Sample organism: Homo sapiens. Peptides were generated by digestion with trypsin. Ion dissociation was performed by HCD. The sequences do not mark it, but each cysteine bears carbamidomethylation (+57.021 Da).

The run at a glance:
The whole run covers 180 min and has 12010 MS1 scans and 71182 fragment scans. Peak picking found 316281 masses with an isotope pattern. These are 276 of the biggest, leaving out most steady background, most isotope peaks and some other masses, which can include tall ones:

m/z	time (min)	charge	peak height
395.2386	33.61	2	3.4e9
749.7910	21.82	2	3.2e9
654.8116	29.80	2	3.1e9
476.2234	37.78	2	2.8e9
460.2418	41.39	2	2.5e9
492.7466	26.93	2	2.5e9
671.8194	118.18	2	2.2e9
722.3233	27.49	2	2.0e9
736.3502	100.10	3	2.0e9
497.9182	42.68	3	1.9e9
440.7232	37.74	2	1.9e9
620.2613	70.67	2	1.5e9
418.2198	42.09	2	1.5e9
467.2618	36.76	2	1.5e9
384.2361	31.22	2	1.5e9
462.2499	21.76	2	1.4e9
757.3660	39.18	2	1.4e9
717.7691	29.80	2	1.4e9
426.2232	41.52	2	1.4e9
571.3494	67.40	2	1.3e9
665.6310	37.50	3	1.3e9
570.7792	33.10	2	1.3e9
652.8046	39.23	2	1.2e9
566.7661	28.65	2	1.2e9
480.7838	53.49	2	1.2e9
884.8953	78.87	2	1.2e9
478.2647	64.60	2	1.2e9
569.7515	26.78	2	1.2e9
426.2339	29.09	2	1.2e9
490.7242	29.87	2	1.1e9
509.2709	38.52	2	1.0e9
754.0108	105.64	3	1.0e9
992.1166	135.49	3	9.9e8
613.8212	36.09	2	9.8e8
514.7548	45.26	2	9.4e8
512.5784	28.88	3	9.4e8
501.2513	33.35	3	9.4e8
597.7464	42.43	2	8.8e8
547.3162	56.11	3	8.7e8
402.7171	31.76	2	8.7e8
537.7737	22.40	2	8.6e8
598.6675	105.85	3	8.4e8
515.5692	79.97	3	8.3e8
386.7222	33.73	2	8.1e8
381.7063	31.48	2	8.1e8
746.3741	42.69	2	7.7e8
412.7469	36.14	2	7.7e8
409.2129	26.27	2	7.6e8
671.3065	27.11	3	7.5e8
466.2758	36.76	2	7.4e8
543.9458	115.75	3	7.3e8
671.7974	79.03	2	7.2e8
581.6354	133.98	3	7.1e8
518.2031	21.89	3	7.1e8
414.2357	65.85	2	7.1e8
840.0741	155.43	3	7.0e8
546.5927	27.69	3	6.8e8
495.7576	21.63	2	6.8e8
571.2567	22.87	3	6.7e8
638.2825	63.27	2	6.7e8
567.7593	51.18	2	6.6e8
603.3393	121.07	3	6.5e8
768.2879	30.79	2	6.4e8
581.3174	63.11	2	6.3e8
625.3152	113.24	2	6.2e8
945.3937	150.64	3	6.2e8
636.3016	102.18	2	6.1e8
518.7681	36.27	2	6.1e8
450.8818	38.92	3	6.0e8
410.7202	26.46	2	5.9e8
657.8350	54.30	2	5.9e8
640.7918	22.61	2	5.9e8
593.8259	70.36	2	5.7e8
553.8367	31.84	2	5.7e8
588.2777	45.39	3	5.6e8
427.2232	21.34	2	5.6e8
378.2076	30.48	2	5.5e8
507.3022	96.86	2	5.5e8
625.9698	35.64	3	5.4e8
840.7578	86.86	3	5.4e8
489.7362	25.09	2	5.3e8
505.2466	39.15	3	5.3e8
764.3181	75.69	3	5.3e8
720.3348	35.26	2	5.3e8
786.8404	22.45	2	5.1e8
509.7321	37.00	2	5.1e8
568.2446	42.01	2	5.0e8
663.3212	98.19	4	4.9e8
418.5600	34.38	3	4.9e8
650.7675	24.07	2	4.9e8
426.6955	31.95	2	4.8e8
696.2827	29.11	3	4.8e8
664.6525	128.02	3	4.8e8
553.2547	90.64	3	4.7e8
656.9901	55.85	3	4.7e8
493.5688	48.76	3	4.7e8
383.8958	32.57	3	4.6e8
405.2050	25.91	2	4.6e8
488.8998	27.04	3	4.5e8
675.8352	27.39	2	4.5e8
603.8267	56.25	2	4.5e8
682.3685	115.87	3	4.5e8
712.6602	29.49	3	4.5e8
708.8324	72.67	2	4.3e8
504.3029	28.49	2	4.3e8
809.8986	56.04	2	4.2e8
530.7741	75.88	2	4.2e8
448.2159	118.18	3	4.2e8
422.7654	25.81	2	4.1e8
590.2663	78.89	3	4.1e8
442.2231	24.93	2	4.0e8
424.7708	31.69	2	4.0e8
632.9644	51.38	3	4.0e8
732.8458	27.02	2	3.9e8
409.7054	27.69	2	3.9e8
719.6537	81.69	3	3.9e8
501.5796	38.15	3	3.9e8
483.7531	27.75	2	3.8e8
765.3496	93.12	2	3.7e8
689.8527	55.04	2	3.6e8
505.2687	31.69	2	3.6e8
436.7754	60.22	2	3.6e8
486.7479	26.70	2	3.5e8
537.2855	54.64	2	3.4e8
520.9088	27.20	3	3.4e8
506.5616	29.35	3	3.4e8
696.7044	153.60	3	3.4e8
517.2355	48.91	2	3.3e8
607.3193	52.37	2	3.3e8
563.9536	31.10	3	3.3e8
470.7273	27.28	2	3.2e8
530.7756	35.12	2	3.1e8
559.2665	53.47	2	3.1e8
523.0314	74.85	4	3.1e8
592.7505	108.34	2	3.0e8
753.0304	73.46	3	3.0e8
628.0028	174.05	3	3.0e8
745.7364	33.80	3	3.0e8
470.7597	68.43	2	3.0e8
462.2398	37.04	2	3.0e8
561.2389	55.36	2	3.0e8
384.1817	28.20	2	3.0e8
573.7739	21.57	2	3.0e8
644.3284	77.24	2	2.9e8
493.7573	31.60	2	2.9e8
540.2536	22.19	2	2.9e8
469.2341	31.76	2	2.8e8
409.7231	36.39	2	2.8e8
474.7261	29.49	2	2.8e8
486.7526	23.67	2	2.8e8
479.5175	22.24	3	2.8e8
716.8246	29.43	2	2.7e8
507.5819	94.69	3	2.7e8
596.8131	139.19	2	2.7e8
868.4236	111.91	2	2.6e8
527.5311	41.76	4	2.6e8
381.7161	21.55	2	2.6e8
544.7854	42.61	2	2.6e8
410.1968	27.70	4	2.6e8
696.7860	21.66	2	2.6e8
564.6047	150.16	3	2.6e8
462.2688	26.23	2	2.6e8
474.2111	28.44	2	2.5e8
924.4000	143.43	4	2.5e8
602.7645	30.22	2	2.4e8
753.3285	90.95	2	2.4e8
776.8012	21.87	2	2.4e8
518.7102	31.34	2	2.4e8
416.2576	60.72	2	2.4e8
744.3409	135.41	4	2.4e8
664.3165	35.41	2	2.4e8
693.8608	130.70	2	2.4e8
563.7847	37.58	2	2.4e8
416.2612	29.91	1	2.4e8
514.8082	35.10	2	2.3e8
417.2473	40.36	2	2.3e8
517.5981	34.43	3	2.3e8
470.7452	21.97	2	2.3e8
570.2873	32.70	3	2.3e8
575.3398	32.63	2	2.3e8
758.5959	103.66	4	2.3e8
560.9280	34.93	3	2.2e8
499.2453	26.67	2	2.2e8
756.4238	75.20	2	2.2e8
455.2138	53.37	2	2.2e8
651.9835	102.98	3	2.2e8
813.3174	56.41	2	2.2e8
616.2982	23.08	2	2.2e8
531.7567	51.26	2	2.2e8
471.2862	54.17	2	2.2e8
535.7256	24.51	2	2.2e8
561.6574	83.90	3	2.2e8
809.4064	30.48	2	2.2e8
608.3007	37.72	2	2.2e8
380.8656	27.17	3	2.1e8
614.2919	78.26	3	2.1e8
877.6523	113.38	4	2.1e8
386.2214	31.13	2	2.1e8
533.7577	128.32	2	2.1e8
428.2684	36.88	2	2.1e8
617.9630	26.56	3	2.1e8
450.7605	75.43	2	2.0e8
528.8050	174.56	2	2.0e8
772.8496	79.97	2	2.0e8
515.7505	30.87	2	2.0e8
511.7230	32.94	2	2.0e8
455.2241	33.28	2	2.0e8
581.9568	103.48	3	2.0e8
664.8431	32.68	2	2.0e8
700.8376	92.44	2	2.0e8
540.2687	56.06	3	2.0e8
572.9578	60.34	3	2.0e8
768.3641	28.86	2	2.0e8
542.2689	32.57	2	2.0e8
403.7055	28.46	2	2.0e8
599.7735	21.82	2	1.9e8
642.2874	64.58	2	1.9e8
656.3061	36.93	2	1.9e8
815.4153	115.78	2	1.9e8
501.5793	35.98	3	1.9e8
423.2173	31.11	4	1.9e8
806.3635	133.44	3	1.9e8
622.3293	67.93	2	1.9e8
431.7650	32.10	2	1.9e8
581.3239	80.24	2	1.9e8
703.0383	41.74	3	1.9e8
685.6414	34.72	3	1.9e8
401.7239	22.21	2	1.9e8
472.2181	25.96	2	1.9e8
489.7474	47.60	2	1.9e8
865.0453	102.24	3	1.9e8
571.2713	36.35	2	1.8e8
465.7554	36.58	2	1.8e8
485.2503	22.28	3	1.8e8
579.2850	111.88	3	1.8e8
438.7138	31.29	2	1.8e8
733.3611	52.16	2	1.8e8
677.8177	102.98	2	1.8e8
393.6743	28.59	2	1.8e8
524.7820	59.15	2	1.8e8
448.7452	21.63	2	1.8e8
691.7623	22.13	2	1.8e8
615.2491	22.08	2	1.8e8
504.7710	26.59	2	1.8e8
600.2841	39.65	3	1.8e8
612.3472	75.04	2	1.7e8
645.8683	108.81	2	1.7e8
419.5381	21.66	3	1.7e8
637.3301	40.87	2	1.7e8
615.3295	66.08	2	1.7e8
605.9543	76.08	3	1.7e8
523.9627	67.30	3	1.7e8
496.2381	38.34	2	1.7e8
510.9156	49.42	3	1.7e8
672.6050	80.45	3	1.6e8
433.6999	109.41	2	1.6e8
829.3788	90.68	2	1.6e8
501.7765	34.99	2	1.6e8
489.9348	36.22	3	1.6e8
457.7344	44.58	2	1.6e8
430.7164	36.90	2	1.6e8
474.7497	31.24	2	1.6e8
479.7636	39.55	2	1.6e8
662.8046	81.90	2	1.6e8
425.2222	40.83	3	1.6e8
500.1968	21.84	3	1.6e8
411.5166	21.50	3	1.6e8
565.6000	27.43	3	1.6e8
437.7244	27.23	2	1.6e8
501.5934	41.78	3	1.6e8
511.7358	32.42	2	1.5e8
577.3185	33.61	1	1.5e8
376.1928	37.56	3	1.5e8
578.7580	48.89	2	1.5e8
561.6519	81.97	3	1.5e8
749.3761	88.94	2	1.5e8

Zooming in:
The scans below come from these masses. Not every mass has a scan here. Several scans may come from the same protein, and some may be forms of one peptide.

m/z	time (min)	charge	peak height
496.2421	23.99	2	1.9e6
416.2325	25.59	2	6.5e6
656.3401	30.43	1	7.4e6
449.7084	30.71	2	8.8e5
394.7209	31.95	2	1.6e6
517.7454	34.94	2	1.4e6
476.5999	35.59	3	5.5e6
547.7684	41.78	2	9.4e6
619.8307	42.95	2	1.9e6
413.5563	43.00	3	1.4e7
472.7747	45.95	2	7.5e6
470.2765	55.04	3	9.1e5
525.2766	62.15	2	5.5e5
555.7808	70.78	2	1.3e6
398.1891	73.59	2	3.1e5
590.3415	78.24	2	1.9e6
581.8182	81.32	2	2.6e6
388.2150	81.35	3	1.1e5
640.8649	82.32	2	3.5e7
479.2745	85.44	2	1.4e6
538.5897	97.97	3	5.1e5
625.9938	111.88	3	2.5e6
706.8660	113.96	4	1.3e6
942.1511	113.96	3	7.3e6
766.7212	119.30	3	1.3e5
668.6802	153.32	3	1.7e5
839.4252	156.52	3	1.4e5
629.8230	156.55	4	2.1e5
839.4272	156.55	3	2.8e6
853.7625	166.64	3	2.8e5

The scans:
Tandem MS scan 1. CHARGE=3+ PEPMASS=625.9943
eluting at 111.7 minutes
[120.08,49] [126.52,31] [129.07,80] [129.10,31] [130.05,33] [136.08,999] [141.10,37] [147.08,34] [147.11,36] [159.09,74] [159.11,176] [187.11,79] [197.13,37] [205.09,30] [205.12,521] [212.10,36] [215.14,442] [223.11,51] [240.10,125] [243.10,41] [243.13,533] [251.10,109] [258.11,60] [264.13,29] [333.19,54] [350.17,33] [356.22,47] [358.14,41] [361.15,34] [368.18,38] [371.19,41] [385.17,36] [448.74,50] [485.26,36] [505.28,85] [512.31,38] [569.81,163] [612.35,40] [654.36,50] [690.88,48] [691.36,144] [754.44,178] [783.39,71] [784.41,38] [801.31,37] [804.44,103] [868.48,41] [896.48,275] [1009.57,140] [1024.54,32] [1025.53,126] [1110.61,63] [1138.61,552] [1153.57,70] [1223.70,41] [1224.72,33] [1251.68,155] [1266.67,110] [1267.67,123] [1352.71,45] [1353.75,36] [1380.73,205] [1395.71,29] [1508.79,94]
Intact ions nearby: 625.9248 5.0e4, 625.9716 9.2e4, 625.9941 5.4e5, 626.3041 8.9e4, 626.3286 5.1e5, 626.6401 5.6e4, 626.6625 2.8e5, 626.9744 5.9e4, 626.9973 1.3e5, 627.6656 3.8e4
Candidate peptides:
1. LELELRPTGEIEQYSV: near certain, 99%
Matched peaks: 205.12 = y2, 368.18 = y3, 243.13 = b2, 356.22 = b3, 485.26 = b4, 754.44 = b6, 1009.57 = b9, 505.28 = b9²⁺, 1138.61 = b10, 569.81 = b10²⁺, 1251.68 = b11, 1380.73 = b12, 690.88 = b12²⁺, 1508.79 = b13, 187.11 = y2-H2O, 350.17 = y3-H2O, 215.14 = a2, 1110.61 = a10, 1223.70 = a11, 223.11 = internal-YS-CO, 240.10 = internal-EQ-H2O, 251.10 = internal-YS, 258.11 = internal-EQ, 371.19 = internal-IEQ, 385.17 = internal-PTGE, 512.31 = internal-LELR, 136.08 = immonium Y

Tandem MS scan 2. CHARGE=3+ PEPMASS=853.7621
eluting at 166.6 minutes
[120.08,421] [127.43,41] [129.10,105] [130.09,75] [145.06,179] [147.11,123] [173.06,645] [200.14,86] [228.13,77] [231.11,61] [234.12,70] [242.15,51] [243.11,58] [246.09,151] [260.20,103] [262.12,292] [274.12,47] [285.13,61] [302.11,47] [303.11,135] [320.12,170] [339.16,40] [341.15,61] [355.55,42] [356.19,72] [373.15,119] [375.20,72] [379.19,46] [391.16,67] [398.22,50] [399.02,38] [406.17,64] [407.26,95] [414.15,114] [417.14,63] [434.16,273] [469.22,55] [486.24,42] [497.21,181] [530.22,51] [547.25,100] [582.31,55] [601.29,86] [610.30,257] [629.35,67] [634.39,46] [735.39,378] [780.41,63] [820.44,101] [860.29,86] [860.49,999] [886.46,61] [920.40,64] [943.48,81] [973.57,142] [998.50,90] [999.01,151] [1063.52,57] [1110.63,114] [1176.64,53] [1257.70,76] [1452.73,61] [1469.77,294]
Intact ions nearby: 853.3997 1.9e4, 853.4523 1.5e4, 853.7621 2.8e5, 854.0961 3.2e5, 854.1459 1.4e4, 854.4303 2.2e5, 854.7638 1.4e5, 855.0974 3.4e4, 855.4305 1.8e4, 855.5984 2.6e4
Candidate peptides:
1. [+43.0058]-EFNLQNMGLPDFHIPENLFLK: very likely, 90%
Matched peaks: 147.11 = y1, 260.20 = y2, 407.26 = y3, 634.39 = y5, 860.49 = y7, 973.57 = y8, 1110.63 = y9, 1257.70 = y10, 629.35 = y10²⁺, 1469.77 = y12, 735.39 = y12²⁺, 820.44 = y14²⁺, 173.06 = b1, 320.12 = b2, 434.16 = b3, 547.25 = b4, 920.40 = b7, 129.10 = y1-H2O, 130.09 = y1-NH3, 998.50 = y17-NH3²⁺, 302.11 = b2-H2O, 417.14 = b3-NH3, 530.22 = b4-NH3, 145.06 = a1, 406.17 = a3, 200.14 = internal-NL-CO, 228.13 = internal-NL, 234.12 = internal-FN-CO, 242.15 = internal-LQ, 243.11 = internal-QN, 246.09 = internal-NM, 262.12 = internal-FN, 285.13 = internal-FH, 303.11 = internal-NMG, 341.15 = internal-PEN, 356.19 = internal-NLQ, 375.20 = internal-FNL, 398.22 = internal-FHI, 497.21 = internal-PDFH, 610.30 = internal-PDFHI, 120.08 = immonium F

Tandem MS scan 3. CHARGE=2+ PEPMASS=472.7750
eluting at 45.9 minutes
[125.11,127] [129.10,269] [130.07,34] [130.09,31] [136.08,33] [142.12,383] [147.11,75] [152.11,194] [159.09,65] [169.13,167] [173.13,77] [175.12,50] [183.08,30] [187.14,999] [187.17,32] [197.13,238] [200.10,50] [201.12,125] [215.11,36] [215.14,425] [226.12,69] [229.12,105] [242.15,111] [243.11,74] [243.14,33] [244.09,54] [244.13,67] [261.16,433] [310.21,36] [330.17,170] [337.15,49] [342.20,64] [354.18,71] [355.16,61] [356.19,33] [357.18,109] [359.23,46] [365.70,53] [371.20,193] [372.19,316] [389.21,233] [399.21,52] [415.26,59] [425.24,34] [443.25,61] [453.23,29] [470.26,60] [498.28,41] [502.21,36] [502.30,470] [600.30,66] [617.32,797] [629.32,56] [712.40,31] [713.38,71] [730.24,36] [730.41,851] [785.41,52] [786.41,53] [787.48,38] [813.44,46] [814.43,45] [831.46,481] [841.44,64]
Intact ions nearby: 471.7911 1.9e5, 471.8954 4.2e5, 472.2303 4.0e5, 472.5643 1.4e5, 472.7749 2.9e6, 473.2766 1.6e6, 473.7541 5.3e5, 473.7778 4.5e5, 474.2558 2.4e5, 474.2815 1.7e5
Candidate peptides:
1. LTLDIQNK: near certain, 99%
Matched peaks: 147.11 = y1, 261.16 = y2, 389.21 = y3, 502.30 = y4, 617.32 = y5, 730.41 = y6, 365.70 = y6²⁺, 831.46 = y7, 215.14 = b2, 443.25 = b4, 129.10 = y1-H2O, 130.09 = y1-NH3, 243.14 = y2-H2O, 244.13 = y2-NH3, 371.20 = y3-H2O, 372.19 = y3-NH3, 600.30 = y5-NH3, 712.40 = y6-H2O, 713.38 = y6-NH3, 813.44 = y7-H2O, 814.43 = y7-NH3, 197.13 = b2-H2O, 310.21 = b3-H2O, 425.24 = b4-H2O, 187.14 = a2, 415.26 = a4, 201.12 = internal-LD-CO, 215.11 = internal-QN-CO, 229.12 = internal-LD, 242.15 = internal-IQ, 243.11 = internal-QN, 330.17 = internal-TLD, 342.20 = internal-LDI, 356.19 = internal-IQN, 357.18 = internal-DIQ, 470.26 = internal-LDIQ

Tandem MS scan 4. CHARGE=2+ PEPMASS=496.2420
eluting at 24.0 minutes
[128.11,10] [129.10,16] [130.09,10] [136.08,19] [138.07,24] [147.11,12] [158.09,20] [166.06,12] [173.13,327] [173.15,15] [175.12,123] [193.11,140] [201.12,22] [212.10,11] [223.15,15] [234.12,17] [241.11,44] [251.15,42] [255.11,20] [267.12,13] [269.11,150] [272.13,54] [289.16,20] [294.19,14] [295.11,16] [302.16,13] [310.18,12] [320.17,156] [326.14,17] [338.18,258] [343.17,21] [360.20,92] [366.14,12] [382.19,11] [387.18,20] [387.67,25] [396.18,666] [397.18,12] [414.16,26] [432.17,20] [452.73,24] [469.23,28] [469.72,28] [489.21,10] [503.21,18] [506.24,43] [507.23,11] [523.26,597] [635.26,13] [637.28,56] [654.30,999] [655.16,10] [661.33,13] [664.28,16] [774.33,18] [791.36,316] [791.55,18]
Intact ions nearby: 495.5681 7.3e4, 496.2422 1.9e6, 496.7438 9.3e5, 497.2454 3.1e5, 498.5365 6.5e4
Candidate peptides:
1. SLHMYANR: near certain, 99%
Matched peaks: 175.12 = y1, 289.16 = y2, 360.20 = y3, 523.26 = y4, 654.30 = y5, 791.36 = y6, 396.18 = y6²⁺, 452.73 = y7²⁺, 201.12 = b2, 338.18 = b3, 158.09 = y1-NH3, 272.13 = y2-NH3, 343.17 = y3-NH3, 506.24 = y4-NH3, 637.28 = y5-NH3, 774.33 = y6-NH3, 387.67 = y6-NH3²⁺, 320.17 = b3-H2O, 173.13 = a2, 223.15 = internal-LH-CO, 241.11 = internal-HM-CO, 251.15 = internal-LH, 267.12 = internal-MY-CO, 269.11 = internal-HM, 295.11 = internal-MY, 432.17 = internal-HMY, 503.21 = internal-HMYA, 136.08 = immonium Y

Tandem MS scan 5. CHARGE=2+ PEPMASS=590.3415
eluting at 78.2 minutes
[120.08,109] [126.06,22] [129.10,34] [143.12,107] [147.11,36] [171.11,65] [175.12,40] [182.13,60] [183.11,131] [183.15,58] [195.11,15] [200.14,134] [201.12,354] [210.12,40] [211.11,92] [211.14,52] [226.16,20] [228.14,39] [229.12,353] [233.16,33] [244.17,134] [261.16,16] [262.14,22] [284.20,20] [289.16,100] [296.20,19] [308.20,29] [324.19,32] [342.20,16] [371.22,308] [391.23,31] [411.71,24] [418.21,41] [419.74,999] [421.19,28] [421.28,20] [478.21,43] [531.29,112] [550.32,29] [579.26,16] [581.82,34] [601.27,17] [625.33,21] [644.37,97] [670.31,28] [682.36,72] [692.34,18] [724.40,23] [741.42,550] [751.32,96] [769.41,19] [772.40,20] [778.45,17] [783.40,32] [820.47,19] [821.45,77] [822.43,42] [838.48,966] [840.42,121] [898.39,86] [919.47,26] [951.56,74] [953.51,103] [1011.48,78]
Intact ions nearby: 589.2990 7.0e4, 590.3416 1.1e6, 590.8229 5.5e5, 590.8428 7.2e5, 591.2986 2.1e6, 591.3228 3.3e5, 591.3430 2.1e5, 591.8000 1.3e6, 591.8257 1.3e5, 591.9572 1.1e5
Candidate peptides:
1. EVIPPLIENR: near certain, 99%
Matched peaks: 175.12 = y1, 289.16 = y2, 418.21 = y3, 531.29 = y4, 644.37 = y5, 741.42 = y6, 371.22 = y6²⁺, 838.48 = y7, 419.74 = y7²⁺, 951.56 = y8, 229.12 = b2, 342.20 = b3, 724.40 = y6-NH3, 820.47 = y7-H2O, 821.45 = y7-NH3, 211.11 = b2-H2O, 324.19 = b3-H2O, 201.12 = a2, 183.15 = internal-IP-CO, 195.11 = internal-PP, 211.14 = internal-IP, 308.20 = internal-IPP, 421.28 = internal-IPPL, 550.32 = internal-PPLIE

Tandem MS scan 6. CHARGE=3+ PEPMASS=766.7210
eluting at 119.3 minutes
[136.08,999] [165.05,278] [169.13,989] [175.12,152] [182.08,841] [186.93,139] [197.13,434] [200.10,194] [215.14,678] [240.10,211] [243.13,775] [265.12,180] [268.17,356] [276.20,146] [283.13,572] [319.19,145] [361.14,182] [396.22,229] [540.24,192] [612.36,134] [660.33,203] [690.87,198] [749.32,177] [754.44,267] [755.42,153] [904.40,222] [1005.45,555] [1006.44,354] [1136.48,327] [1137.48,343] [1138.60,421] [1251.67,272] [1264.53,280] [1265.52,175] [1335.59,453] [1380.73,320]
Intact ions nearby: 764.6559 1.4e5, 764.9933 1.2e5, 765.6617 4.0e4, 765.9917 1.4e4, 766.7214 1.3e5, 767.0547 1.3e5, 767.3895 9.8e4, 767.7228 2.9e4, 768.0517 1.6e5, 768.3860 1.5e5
Relative to scan 1, this peptide measures about 422.18 Da heavier. Recurring here: scan 1's b2, b6, b10, b11, b12 and b12²⁺.
Candidate peptides:
1. LELELRPTGEIEQYSVSATY: very likely, 90%
Matched peaks: 182.08 = y1, 283.13 = y2, 243.13 = b2, 754.44 = b6, 1138.60 = b10, 1251.67 = b11, 1380.73 = b12, 690.87 = b12²⁺, 265.12 = y2-H2O, 215.14 = a2, 136.08 = immonium Y

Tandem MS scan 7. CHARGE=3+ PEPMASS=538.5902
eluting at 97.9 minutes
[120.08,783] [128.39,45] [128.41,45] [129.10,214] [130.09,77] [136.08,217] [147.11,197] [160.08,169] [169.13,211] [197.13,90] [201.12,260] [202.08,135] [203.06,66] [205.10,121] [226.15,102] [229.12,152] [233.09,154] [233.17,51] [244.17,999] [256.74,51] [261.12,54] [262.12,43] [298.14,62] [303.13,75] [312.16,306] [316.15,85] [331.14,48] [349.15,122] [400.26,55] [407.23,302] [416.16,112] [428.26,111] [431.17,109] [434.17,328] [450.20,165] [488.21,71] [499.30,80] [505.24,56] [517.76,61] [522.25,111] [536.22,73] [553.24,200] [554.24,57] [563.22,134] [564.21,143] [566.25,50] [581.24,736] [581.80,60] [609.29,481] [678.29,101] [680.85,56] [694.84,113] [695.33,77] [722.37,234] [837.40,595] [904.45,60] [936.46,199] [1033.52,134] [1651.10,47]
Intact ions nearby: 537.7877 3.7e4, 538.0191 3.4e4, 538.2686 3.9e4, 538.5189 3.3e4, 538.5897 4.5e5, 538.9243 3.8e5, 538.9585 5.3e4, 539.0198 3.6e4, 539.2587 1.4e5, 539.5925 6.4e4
Candidate peptides:
1. MTSNFPVDLSDYPK: near certain, 99%
Matched peaks: 147.11 = y1, 244.17 = y2, 407.23 = y3, 522.25 = y4, 609.29 = y5, 722.37 = y6, 837.40 = y7, 936.46 = y8, 1033.52 = y9, 233.09 = b2, 434.17 = b4, 581.24 = b5, 678.29 = b6, 129.10 = y1-H2O, 130.09 = y1-NH3, 226.15 = y2-H2O, 505.24 = y4-NH3, 416.16 = b4-H2O, 563.22 = b5-H2O, 564.21 = b5-NH3, 205.10 = a2, 553.24 = a5, 169.13 = internal-PV-CO, 197.13 = internal-PV, 201.12 = internal-LS, 202.08 = internal-SN, 203.06 = internal-SD, 229.12 = internal-DL, 261.12 = internal-YP, 262.12 = internal-NF, 303.13 = internal-TSN, 316.15 = internal-DLS, 349.15 = internal-SNF, 431.17 = internal-DLSD, 450.20 = internal-TSNF, 120.08 = immonium F, 136.08 = immonium Y

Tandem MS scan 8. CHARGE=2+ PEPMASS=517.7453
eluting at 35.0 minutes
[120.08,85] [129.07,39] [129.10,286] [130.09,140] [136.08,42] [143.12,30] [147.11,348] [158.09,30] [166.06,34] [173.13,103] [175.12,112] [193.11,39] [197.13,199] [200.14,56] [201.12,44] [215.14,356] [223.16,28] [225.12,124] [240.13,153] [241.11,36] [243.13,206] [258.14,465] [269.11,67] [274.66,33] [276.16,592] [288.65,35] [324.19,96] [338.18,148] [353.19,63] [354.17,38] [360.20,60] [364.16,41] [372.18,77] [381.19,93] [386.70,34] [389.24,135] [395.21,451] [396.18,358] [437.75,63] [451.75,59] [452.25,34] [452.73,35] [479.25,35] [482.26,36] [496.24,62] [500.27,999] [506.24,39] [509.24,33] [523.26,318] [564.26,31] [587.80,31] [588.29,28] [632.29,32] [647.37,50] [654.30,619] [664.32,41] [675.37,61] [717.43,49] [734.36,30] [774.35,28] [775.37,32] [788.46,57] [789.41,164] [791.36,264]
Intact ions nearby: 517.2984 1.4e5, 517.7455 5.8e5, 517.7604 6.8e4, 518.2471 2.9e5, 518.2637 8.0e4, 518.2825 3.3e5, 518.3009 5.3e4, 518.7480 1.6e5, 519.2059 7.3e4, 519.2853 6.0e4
Relative to scan 4, the neutral mass is about 43.01 Da heavier. The peaks in common include that scan's y1, y3, y4, y5, y6 and y6²⁺. Moved by the same mass: that scan's b3 to 381.19.
Candidate peptides:
1. [+43.0058]-SLHMYANR: likely, 75%
2. none of these: long shot, 25%
Matched peaks: 175.12 = y1, 360.20 = y3, 523.26 = y4, 654.30 = y5, 791.36 = y6, 396.18 = y6²⁺, 381.19 = b3, 158.09 = y1-NH3, 506.24 = y4-NH3, 353.19 = a3, 136.08 = immonium Y

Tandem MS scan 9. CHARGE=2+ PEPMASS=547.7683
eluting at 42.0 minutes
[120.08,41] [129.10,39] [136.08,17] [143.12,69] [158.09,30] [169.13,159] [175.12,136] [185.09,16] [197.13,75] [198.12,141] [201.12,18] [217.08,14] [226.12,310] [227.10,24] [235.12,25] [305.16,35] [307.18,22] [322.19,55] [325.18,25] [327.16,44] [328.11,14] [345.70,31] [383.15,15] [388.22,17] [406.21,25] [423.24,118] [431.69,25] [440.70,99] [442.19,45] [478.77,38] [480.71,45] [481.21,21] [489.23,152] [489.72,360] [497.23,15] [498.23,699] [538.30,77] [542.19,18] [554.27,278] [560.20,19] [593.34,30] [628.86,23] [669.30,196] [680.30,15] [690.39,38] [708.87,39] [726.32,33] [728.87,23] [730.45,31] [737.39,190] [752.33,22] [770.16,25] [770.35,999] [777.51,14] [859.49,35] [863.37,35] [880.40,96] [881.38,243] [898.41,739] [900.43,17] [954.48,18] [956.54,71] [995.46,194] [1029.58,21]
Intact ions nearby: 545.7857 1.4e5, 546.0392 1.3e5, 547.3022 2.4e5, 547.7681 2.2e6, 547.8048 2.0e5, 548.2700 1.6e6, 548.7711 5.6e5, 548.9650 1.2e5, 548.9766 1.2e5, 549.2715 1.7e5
Candidate peptides:
1. VPQTDMTFR: near certain, 99%
Matched peaks: 175.12 = y1, 322.19 = y2, 423.24 = y3, 554.27 = y4, 669.30 = y5, 770.35 = y6, 898.41 = y7, 995.46 = y8, 498.23 = y8²⁺, 197.13 = b2, 325.18 = b3, 158.09 = y1-NH3, 305.16 = y2-NH3, 406.21 = y3-NH3, 752.33 = y6-H2O, 880.40 = y7-H2O, 881.38 = y7-NH3, 440.70 = y7-H2O²⁺, 489.23 = y8-H2O²⁺, 489.72 = y8-NH3²⁺, 307.18 = b3-H2O, 169.13 = a2, 198.12 = internal-PQ-CO, 217.08 = internal-TD, 226.12 = internal-PQ, 327.16 = internal-PQT, 442.19 = internal-PQTD, 120.08 = immonium F

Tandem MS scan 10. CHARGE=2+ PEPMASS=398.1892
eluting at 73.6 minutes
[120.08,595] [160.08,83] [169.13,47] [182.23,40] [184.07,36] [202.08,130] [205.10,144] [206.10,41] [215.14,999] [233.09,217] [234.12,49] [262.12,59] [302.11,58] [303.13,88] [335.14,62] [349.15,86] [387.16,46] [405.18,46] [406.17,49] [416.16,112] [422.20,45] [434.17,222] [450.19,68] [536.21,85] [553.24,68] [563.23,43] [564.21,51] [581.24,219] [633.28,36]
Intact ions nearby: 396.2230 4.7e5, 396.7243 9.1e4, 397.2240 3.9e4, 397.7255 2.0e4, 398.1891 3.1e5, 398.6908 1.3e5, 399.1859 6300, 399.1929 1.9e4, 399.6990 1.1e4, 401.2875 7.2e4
Against scan 7, the neutral mass is about 818.38 Da lighter. Recurring here: that scan's b2, b4 and b5. Moved by the same mass: scan 7's y9 to 215.14 (y2 here).
Candidate peptides:
1. MTSNFPV: likely, 75%
2. none of these: long shot, 25%
Matched peaks: 215.14 = y2, 233.09 = b2, 434.17 = b4, 581.24 = b5, 302.11 = b3-H2O, 416.16 = b4-H2O, 563.23 = b5-H2O, 564.21 = b5-NH3, 205.10 = a2, 406.17 = a4, 553.24 = a5, 184.07 = internal-SN-H2O, 202.08 = internal-SN, 234.12 = internal-NF-CO, 262.12 = internal-NF, 303.13 = internal-TSN, 349.15 = internal-SNF, 120.08 = immonium F

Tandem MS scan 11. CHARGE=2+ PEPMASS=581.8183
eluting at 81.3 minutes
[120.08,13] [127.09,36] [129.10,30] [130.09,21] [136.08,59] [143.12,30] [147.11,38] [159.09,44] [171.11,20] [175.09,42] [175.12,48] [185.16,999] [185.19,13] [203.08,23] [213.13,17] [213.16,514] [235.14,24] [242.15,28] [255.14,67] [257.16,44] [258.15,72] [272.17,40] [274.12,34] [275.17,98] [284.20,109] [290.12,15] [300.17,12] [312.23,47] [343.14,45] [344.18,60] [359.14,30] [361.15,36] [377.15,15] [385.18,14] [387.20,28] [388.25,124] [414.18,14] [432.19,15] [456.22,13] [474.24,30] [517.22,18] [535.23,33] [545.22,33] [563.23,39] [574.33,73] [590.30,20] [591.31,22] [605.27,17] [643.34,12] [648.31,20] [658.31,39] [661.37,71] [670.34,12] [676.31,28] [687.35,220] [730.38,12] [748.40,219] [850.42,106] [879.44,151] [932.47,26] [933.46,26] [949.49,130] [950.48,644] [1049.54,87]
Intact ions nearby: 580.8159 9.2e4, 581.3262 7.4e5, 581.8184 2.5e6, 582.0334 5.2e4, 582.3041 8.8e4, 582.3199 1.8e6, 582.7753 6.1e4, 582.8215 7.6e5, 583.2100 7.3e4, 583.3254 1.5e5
Candidate peptides:
1. IVAMSSWLQK: near certain, 99%
Matched peaks: 147.11 = y1, 275.17 = y2, 388.25 = y3, 574.33 = y4, 661.37 = y5, 748.40 = y6, 879.44 = y7, 950.48 = y8, 1049.54 = y9, 213.16 = b2, 284.20 = b3, 129.10 = y1-H2O, 130.09 = y1-NH3, 257.16 = y2-H2O, 258.15 = y2-NH3, 730.38 = y6-H2O, 932.47 = y8-H2O, 933.46 = y8-NH3, 185.16 = a2, 143.12 = internal-VA-CO, 171.11 = internal-VA, 175.09 = internal-AM-CO, 203.08 = internal-AM, 242.15 = internal-LQ, 274.12 = internal-SW, 290.12 = internal-AMS, 343.14 = internal-SSW-H2O, 361.15 = internal-SSW, 377.15 = internal-AMSS, 387.20 = internal-SWL, 474.24 = internal-SSWL, 159.09 = immonium W

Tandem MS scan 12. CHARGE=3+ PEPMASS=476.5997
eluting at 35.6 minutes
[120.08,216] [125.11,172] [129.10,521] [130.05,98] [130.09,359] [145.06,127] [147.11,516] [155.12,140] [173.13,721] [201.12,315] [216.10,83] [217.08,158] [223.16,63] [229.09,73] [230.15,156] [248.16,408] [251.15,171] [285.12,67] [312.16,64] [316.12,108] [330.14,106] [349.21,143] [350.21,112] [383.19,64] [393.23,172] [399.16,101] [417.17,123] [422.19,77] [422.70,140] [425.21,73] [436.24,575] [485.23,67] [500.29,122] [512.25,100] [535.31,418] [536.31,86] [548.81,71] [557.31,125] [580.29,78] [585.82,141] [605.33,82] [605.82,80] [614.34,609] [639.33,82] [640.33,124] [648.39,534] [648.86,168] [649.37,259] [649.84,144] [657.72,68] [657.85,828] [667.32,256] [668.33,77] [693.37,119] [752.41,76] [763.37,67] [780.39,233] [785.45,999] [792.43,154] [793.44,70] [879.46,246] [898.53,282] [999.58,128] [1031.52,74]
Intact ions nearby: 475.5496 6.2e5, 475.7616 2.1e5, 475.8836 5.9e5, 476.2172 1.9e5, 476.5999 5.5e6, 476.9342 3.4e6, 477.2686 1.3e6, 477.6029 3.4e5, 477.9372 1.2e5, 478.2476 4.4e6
Candidate peptides:
1. LSGGNTLHLVSTTK: near certain, 99%
Matched peaks: 147.11 = y1, 248.16 = y2, 349.21 = y3, 436.24 = y4, 535.31 = y5, 648.39 = y6, 785.45 = y7, 393.23 = y7²⁺, 898.53 = y8, 999.58 = y9, 500.29 = y9²⁺, 557.31 = y10²⁺, 585.82 = y11²⁺, 614.34 = y12²⁺, 657.85 = y13²⁺, 201.12 = b2, 780.39 = b8, 129.10 = y1-H2O, 130.09 = y1-NH3, 548.81 = y10-NH3²⁺, 605.33 = y12-H2O²⁺, 605.82 = y12-NH3²⁺, 512.25 = b6-H2O, 763.37 = b8-NH3, 173.13 = a2, 230.15 = a3, 145.06 = internal-SG, 216.10 = internal-NT, 223.16 = internal-LH-CO, 229.09 = internal-GGN, 251.15 = internal-LH, 316.12 = internal-SGGN, 330.14 = internal-GGNT, 350.21 = internal-HLV

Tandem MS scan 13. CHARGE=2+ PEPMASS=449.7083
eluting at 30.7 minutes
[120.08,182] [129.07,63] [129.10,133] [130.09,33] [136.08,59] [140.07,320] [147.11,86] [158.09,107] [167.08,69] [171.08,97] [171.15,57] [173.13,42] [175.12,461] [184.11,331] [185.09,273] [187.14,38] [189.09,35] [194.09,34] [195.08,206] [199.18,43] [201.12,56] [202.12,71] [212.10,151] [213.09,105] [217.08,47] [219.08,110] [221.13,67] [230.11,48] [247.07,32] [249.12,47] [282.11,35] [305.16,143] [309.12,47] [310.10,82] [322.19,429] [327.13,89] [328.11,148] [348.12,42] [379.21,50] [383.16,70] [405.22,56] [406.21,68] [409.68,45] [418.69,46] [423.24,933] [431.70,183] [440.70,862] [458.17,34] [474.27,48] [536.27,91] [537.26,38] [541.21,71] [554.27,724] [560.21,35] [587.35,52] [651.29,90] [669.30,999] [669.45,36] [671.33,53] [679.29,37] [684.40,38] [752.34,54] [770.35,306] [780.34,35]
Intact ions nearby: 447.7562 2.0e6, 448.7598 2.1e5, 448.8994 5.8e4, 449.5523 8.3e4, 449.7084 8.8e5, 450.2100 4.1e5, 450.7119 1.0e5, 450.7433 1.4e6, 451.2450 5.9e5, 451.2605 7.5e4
Compared with scan 9, this peptide measures about 196.12 Da lighter. The peaks in common include scan 9's y1, y2, y3, y4, y5 and y6.
Candidate peptides:
1. QTDMTFR: near certain, 99%
Matched peaks: 175.12 = y1, 322.19 = y2, 423.24 = y3, 554.27 = y4, 669.30 = y5, 770.35 = y6, 230.11 = b2, 158.09 = y1-NH3, 305.16 = y2-NH3, 405.22 = y3-H2O, 406.21 = y3-NH3, 651.29 = y5-H2O, 752.34 = y6-H2O, 212.10 = b2-H2O, 213.09 = b2-NH3, 327.13 = b3-H2O, 328.11 = b3-NH3, 458.17 = b4-H2O, 202.12 = a2, 440.70 = precursor-H2O²⁺, 189.09 = internal-TD-CO, 217.08 = internal-TD, 219.08 = internal-DM-CO, 221.13 = internal-TF-CO, 247.07 = internal-DM, 249.12 = internal-TF, 348.12 = internal-TDM, 120.08 = immonium F

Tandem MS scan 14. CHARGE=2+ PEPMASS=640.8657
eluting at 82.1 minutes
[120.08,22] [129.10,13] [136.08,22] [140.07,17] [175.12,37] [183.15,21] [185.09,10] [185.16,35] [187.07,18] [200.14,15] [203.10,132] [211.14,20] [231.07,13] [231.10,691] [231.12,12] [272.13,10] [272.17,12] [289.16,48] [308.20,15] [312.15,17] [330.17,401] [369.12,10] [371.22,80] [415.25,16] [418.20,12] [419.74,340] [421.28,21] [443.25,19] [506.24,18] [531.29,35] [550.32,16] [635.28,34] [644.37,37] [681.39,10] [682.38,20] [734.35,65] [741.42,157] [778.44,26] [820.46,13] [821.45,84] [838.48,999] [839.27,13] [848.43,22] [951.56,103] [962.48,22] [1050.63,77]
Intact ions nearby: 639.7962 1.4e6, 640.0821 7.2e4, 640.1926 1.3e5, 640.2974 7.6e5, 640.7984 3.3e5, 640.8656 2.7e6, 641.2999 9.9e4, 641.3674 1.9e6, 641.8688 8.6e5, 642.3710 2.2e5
Relative to scan 5, the neutral mass is about 101.05 Da heavier. The peaks in common include scan 5's y3, y4, y5, y6, y6²⁺, y7, y7²⁺ and y8. Shifted by that mass: that scan's b2 to 330.17 (b3 here), b3 to 443.25 (b4 here).
Candidate peptides:
1. TEVIPPLIENR: near certain, 99%
Matched peaks: 175.12 = y1, 289.16 = y2, 418.20 = y3, 531.29 = y4, 644.37 = y5, 741.42 = y6, 371.22 = y6²⁺, 838.48 = y7, 419.74 = y7²⁺, 951.56 = y8, 1050.63 = y9, 231.10 = b2, 330.17 = b3, 443.25 = b4, 272.13 = y2-NH3, 820.46 = y7-H2O, 821.45 = y7-NH3, 312.15 = b3-H2O, 203.10 = a2, 415.25 = a4, 183.15 = internal-IP-CO, 211.14 = internal-IP, 308.20 = internal-IPP, 421.28 = internal-IPPL, 550.32 = internal-PPLIE

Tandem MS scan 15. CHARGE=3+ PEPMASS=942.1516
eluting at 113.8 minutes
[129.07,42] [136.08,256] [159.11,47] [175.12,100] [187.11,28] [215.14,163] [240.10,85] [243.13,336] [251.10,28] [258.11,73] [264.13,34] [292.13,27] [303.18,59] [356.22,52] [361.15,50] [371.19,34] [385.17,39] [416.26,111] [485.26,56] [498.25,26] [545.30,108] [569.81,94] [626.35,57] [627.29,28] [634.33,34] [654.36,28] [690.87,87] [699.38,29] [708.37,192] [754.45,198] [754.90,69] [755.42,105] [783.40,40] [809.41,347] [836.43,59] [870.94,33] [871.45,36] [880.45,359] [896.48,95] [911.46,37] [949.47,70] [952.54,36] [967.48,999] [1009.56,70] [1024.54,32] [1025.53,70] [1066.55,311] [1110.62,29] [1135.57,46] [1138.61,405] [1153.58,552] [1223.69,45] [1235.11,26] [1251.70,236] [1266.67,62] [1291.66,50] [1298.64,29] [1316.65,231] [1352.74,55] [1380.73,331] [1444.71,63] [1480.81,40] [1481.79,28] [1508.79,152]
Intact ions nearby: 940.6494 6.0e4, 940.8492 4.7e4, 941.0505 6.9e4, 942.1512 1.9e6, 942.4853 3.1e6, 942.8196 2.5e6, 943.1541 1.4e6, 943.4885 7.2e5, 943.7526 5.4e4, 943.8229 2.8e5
Relative to scan 6, the neutral mass is about 526.29 Da heavier. Recurring here: scan 6's b2, b6, b10, b11, b12 and b12²⁺. Moved by the same mass: scan 6's y1 to 708.37 (y5 here), y2 to 809.41 (y6 here).
Candidate peptides:
1. LELELRPTGEIEQYSVSATYELQR: near certain, 99%
Matched peaks: 175.12 = y1, 303.18 = y2, 416.26 = y3, 545.30 = y4, 708.37 = y5, 809.41 = y6, 880.45 = y7, 967.48 = y8, 1066.55 = y9, 1153.58 = y10, 1316.65 = y11, 1444.71 = y12, 1235.11 = y21²⁺, 1291.66 = y22²⁺, 243.13 = b2, 356.22 = b3, 485.26 = b4, 754.45 = b6, 952.54 = b8, 1009.56 = b9, 1138.61 = b10, 569.81 = b10²⁺, 1251.70 = b11, 626.35 = b11²⁺, 1380.73 = b12, 690.87 = b12²⁺, 1508.79 = b13, 754.90 = b13²⁺, 836.43 = b14²⁺, 949.47 = y8-H2O, 1135.57 = y10-H2O, 1298.64 = y11-H2O, 870.94 = b15-H2O²⁺, 215.14 = a2, 1110.62 = a10, 1223.69 = a11, 1352.74 = a12, 1480.81 = a13, 159.11 = internal-SV-CO, 187.11 = internal-SV, 240.10 = internal-EQ-H2O, 251.10 = internal-YS, 258.11 = internal-EQ, 264.13 = internal-QY-CO, 292.13 = internal-QY, 371.19 = internal-IEQ, 385.17 = internal-PTGE, 498.25 = internal-PTGEI, 136.08 = immonium Y

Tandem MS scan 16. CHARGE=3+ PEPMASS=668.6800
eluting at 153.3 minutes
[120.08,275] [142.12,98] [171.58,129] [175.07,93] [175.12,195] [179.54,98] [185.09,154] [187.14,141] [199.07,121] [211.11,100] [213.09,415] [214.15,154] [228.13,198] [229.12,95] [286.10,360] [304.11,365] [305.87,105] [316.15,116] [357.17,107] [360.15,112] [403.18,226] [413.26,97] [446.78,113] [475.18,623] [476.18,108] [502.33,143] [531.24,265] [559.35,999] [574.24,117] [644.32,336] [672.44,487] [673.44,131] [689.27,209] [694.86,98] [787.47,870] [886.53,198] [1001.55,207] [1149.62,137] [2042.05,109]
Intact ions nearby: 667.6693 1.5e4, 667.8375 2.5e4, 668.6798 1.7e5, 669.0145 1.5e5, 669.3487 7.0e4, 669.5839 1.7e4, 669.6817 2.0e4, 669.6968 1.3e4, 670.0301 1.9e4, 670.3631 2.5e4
Candidate peptides:
1. SSEVQIPDFDVDLGTILR: near certain, 99%
Matched peaks: 175.12 = y1, 502.33 = y4, 559.35 = y5, 672.44 = y6, 787.47 = y7, 886.53 = y8, 1001.55 = y9, 175.07 = b2, 304.11 = b3, 403.18 = b4, 531.24 = b5, 644.32 = b6, 286.10 = b3-H2O, 185.09 = internal-PD-CO, 211.11 = internal-EV-H2O, 213.09 = internal-PD, 228.13 = internal-VQ, 229.12 = internal-EV, 357.17 = internal-EVQ, 360.15 = internal-PDF, 689.27 = internal-PDFDVD, 120.08 = immonium F

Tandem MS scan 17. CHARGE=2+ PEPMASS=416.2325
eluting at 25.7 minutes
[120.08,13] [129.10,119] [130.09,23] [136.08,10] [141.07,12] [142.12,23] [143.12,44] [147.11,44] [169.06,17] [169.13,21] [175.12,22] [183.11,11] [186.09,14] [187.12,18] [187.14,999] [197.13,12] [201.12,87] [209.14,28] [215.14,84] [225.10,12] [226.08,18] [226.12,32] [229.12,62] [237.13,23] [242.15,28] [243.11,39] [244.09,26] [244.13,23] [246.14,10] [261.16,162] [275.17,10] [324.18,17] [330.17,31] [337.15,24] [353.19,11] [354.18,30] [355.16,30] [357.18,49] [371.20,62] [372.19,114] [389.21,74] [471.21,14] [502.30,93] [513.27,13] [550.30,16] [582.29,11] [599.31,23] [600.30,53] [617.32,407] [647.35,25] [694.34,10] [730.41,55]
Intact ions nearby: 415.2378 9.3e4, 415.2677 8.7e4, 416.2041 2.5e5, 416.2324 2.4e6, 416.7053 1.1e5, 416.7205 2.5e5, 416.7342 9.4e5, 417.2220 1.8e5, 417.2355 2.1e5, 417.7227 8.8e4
Relative to scan 3, this peptide measures about 113.08 Da lighter. The peaks in common include that scan's y1, y2, y3, y4, y5 and y6. Shifted by that mass: that scan's b4 to 330.17 (b3 here).
Candidate peptides:
1. TLDIQNK: near certain, 99%
Matched peaks: 147.11 = y1, 261.16 = y2, 389.21 = y3, 502.30 = y4, 617.32 = y5, 730.41 = y6, 215.14 = b2, 330.17 = b3, 129.10 = y1-H2O, 130.09 = y1-NH3, 244.13 = y2-NH3, 371.20 = y3-H2O, 372.19 = y3-NH3, 599.31 = y5-H2O, 600.30 = y5-NH3, 197.13 = b2-H2O, 187.14 = a2, 201.12 = internal-LD-CO, 229.12 = internal-LD, 242.15 = internal-IQ, 243.11 = internal-QN, 357.18 = internal-DIQ

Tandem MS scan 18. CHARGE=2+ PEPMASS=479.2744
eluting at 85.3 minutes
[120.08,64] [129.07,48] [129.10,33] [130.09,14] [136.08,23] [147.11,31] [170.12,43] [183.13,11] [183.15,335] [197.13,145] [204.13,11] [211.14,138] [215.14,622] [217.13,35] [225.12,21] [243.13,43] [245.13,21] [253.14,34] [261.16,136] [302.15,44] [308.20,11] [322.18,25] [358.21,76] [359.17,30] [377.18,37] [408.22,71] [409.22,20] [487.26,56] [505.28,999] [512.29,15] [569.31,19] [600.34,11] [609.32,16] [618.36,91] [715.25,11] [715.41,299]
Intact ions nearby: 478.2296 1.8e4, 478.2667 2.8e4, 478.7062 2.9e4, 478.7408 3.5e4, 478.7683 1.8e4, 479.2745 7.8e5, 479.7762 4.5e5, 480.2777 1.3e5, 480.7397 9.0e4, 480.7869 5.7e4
Candidate peptides:
1. EIPLPFGGK: near certain, 99%
Matched peaks: 147.11 = y1, 204.13 = y2, 261.16 = y3, 408.22 = y4, 505.28 = y5, 253.14 = y5²⁺, 618.36 = y6, 715.41 = y7, 358.21 = y7²⁺, 243.13 = b2, 129.10 = y1-H2O, 130.09 = y1-NH3, 225.12 = b2-H2O, 322.18 = b3-H2O, 215.14 = a2, 183.15 = internal-IP-CO, 211.14 = internal-IP, 217.13 = internal-PF-CO, 245.13 = internal-PF, 302.15 = internal-PFG, 308.20 = internal-PLP, 359.17 = internal-PFGG, 512.29 = internal-PLPFG, 569.31 = internal-PLPFGG, 120.08 = immonium F

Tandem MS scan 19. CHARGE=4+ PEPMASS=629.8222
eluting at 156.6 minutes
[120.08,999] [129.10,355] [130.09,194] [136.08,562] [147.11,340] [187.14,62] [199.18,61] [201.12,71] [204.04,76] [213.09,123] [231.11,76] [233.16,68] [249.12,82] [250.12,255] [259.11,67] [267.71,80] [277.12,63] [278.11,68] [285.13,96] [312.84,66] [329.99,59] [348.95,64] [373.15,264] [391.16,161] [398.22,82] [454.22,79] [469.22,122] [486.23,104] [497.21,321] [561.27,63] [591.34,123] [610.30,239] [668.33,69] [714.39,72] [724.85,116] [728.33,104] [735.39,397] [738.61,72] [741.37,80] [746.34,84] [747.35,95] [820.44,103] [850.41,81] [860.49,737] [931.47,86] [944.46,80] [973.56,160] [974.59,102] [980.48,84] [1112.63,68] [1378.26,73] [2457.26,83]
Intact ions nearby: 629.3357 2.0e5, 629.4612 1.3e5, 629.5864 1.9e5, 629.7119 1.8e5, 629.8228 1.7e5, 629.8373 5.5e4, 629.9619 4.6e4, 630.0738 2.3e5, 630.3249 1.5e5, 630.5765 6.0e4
Compared with scan 2, this peptide measures about 43.00 Da lighter. Shared peaks include scan 2's y1, y7, y8, y12²⁺ and y14²⁺. Shifted by that mass: scan 2's b2 to 277.12, b3 to 391.16.
Candidate peptides:
1. EFNLQNMGLPDFHIPENLFLK: very likely, 90%
Matched peaks: 147.11 = y1, 860.49 = y7, 973.56 = y8, 735.39 = y12²⁺, 820.44 = y14²⁺, 277.12 = b2, 391.16 = b3, 746.34 = b6, 129.10 = y1-H2O, 130.09 = y1-NH3, 259.11 = b2-H2O, 373.15 = b3-H2O, 486.23 = b4-H2O, 728.33 = b6-H2O, 249.12 = a2, 213.09 = internal-PD, 285.13 = internal-FH, 398.22 = internal-FHI, 497.21 = internal-PDFH, 610.30 = internal-PDFHI, 120.08 = immonium F

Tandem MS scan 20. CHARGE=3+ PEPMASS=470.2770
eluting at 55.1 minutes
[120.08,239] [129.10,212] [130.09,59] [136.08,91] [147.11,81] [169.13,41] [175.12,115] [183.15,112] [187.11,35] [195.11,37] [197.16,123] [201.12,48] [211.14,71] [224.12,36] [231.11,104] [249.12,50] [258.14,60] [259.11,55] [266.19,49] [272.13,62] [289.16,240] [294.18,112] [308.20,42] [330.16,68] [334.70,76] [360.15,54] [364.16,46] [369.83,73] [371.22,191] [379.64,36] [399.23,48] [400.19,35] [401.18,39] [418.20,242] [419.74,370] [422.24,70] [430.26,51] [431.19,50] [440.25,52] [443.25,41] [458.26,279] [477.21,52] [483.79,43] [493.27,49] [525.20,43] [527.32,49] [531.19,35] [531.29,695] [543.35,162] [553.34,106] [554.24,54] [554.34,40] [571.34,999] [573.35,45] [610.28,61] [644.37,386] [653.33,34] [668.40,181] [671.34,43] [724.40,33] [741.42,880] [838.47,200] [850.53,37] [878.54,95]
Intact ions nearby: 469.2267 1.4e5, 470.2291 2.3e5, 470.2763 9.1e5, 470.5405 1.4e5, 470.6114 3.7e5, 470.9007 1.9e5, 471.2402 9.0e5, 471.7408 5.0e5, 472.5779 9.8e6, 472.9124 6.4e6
Against scan 14, the neutral mass is about 128.09 Da heavier. Recurring here: scan 14's y2, y3, y4, y5, y6, y6²⁺, y7 and y7²⁺. Moved by the same mass: that scan's b3 to 458.26 (b4 here), b4 to 571.34 (b5 here).
Candidate peptides:
1. KTEVIPPLIENR: near certain, 99%
Matched peaks: 175.12 = y1, 289.16 = y2, 418.20 = y3, 531.29 = y4, 644.37 = y5, 741.42 = y6, 371.22 = y6²⁺, 838.47 = y7, 419.74 = y7²⁺, 458.26 = b4, 571.34 = b5, 668.40 = b6, 334.70 = b6²⁺, 878.54 = b8, 272.13 = y2-NH3, 400.19 = y3-H2O, 401.18 = y3-NH3, 724.40 = y6-NH3, 440.25 = b4-H2O, 553.34 = b5-H2O, 430.26 = a4, 543.35 = a5, 183.15 = internal-IP-CO, 195.11 = internal-PP, 211.14 = internal-IP, 308.20 = internal-IPP, 330.16 = internal-TEV, 443.25 = internal-TEVI

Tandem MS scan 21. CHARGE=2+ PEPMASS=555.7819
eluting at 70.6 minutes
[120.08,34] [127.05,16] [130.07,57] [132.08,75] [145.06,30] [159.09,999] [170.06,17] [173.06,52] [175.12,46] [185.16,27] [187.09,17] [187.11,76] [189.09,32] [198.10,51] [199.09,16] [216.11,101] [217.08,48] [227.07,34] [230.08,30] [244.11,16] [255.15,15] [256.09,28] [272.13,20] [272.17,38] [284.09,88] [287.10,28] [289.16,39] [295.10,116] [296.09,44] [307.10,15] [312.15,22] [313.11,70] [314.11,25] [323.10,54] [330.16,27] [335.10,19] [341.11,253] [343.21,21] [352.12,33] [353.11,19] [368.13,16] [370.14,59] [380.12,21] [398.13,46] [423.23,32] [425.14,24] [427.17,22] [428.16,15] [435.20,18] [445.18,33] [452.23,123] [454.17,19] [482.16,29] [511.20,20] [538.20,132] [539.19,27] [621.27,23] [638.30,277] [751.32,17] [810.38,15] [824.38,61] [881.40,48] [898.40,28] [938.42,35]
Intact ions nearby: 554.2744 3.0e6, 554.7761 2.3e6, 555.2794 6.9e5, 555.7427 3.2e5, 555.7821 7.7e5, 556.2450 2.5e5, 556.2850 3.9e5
Candidate peptides: no peptide assigned

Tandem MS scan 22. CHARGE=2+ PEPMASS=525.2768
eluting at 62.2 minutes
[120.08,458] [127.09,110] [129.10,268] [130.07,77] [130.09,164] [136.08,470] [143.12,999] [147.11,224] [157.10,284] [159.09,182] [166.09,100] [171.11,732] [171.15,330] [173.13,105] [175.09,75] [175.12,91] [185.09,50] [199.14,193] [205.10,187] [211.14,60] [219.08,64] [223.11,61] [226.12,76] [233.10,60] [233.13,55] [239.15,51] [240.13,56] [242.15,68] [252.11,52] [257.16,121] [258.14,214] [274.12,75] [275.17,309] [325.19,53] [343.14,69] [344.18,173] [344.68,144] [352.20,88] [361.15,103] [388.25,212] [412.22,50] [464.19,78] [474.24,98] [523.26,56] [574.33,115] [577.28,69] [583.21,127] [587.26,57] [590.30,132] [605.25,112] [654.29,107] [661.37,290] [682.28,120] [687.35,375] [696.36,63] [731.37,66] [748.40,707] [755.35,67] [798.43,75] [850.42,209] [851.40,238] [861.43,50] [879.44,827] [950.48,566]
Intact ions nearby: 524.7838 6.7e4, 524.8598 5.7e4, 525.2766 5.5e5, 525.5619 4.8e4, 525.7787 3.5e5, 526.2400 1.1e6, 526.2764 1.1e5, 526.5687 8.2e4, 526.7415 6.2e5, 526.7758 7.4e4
Compared with scan 11, the neutral mass is about 113.08 Da lighter. The peaks in common include scan 11's y1, y2, y3, y4, y5, y6, y7 and y8. Shifted by that mass: scan 11's b3 to 171.11 (b2 here).
Candidate peptides:
1. VAMSSWLQK: near certain, 99%
Matched peaks: 147.11 = y1, 275.17 = y2, 388.25 = y3, 574.33 = y4, 661.37 = y5, 748.40 = y6, 879.44 = y7, 950.48 = y8, 171.11 = b2, 129.10 = y1-H2O, 130.09 = y1-NH3, 257.16 = y2-H2O, 258.14 = y2-NH3, 731.37 = y6-NH3, 861.43 = y7-H2O, 143.12 = a2, 219.08 = internal-MS, 242.15 = internal-LQ, 274.12 = internal-SW, 343.14 = internal-SSW-H2O, 361.15 = internal-SSW, 474.24 = internal-SSWL, 159.09 = immonium W

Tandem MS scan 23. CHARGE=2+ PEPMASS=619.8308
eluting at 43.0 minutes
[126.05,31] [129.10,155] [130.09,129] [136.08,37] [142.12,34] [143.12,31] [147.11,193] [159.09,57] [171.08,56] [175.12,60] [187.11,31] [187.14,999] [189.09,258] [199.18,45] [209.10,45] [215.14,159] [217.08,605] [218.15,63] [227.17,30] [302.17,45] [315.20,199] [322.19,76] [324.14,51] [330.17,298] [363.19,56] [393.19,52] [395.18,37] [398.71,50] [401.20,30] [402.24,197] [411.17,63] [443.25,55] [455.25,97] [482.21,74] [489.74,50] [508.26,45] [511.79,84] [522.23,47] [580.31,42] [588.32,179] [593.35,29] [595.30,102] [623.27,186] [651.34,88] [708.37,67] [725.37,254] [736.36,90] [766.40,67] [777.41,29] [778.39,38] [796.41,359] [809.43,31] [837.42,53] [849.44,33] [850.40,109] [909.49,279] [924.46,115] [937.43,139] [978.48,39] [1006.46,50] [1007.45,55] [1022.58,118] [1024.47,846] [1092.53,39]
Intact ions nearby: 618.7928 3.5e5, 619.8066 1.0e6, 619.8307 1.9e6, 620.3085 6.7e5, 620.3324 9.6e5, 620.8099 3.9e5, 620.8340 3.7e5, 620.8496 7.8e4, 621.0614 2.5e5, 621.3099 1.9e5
Candidate peptides:
1. SEILAHWSPAK: near certain, 99%
Matched peaks: 147.11 = y1, 218.15 = y2, 315.20 = y3, 402.24 = y4, 588.32 = y5, 725.37 = y6, 363.19 = y6²⁺, 796.41 = y7, 398.71 = y7²⁺, 909.49 = y8, 455.25 = y8²⁺, 1022.58 = y9, 511.79 = y9²⁺, 217.08 = b2, 330.17 = b3, 443.25 = b4, 651.34 = b6, 837.42 = b7, 924.46 = b8, 129.10 = y1-H2O, 130.09 = y1-NH3, 778.39 = y7-H2O, 189.09 = a2, 302.17 = a3, 809.43 = a7, 199.18 = internal-IL-CO, 209.10 = internal-AH, 227.17 = internal-IL, 322.19 = internal-LAH, 324.14 = internal-HW, 395.18 = internal-AHW, 411.17 = internal-HWS, 482.21 = internal-AHWS, 508.26 = internal-LAHW, 159.09 = immonium W

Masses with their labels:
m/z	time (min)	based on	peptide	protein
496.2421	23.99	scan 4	SLHMYANR	APOB
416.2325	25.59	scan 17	TLDIQNK	APOB
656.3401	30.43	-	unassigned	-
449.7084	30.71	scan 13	QTDMTFR	APOB
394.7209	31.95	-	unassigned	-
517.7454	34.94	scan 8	[+43.0058]-SLHMYANR (uncertain)	APOB, if the peptide is right
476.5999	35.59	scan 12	LSGGNTLHLVSTTK	APOB
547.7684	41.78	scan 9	VPQTDMTFR	APOB
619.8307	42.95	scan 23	SEILAHWSPAK	APOB
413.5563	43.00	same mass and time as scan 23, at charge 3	SEILAHWSPAK	APOB
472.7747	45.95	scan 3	LTLDIQNK	APOB
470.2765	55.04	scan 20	KTEVIPPLIENR	APOB
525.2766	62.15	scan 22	VAMSSWLQK	APOB
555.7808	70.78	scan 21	unassigned	-
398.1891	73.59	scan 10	MTSNFPV (uncertain)	APOB, if the peptide is right
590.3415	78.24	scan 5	EVIPPLIENR	APOB
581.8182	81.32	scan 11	IVAMSSWLQK	APOB
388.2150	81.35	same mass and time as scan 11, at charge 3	IVAMSSWLQK	APOB
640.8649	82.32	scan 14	TEVIPPLIENR	APOB
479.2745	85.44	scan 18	EIPLPFGGK	APOB
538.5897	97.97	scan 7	MTSNFPVDLSDYPK	APOB
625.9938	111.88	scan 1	LELELRPTGEIEQYSV	APOB
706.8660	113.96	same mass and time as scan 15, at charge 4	LELELRPTGEIEQYSVSATYELQR	APOB
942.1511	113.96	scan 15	LELELRPTGEIEQYSVSATYELQR	APOB
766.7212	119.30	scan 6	LELELRPTGEIEQYSVSATY	APOB
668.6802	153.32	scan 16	SSEVQIPDFDVDLGTILR	APOB
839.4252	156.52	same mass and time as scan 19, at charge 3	EFNLQNMGLPDFHIPENLFLK	APOB
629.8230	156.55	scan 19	EFNLQNMGLPDFHIPENLFLK	APOB
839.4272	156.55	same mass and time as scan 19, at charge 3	EFNLQNMGLPDFHIPENLFLK	APOB
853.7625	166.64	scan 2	[+43.0058]-EFNLQNMGLPDFHIPENLFLK	APOB

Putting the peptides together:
- Scans 1, 2, 3, 4, 5, 6, 7, 9, 11, 12, 13, 14, 15, 16, 17, 18, 19, 20, 22 and 23: 19 peptides of Apolipoprotein B-100 (APOB, P04114). These scans cover residues 936-960, 1001-1024, 1061-1078, 1092-1099, 1135-1145, 1189-1210, 1216-1224, 1231-1240, 1260-1280 and 1297-1305 of its 4563 residues. Scans 8 and 10 may belong here too.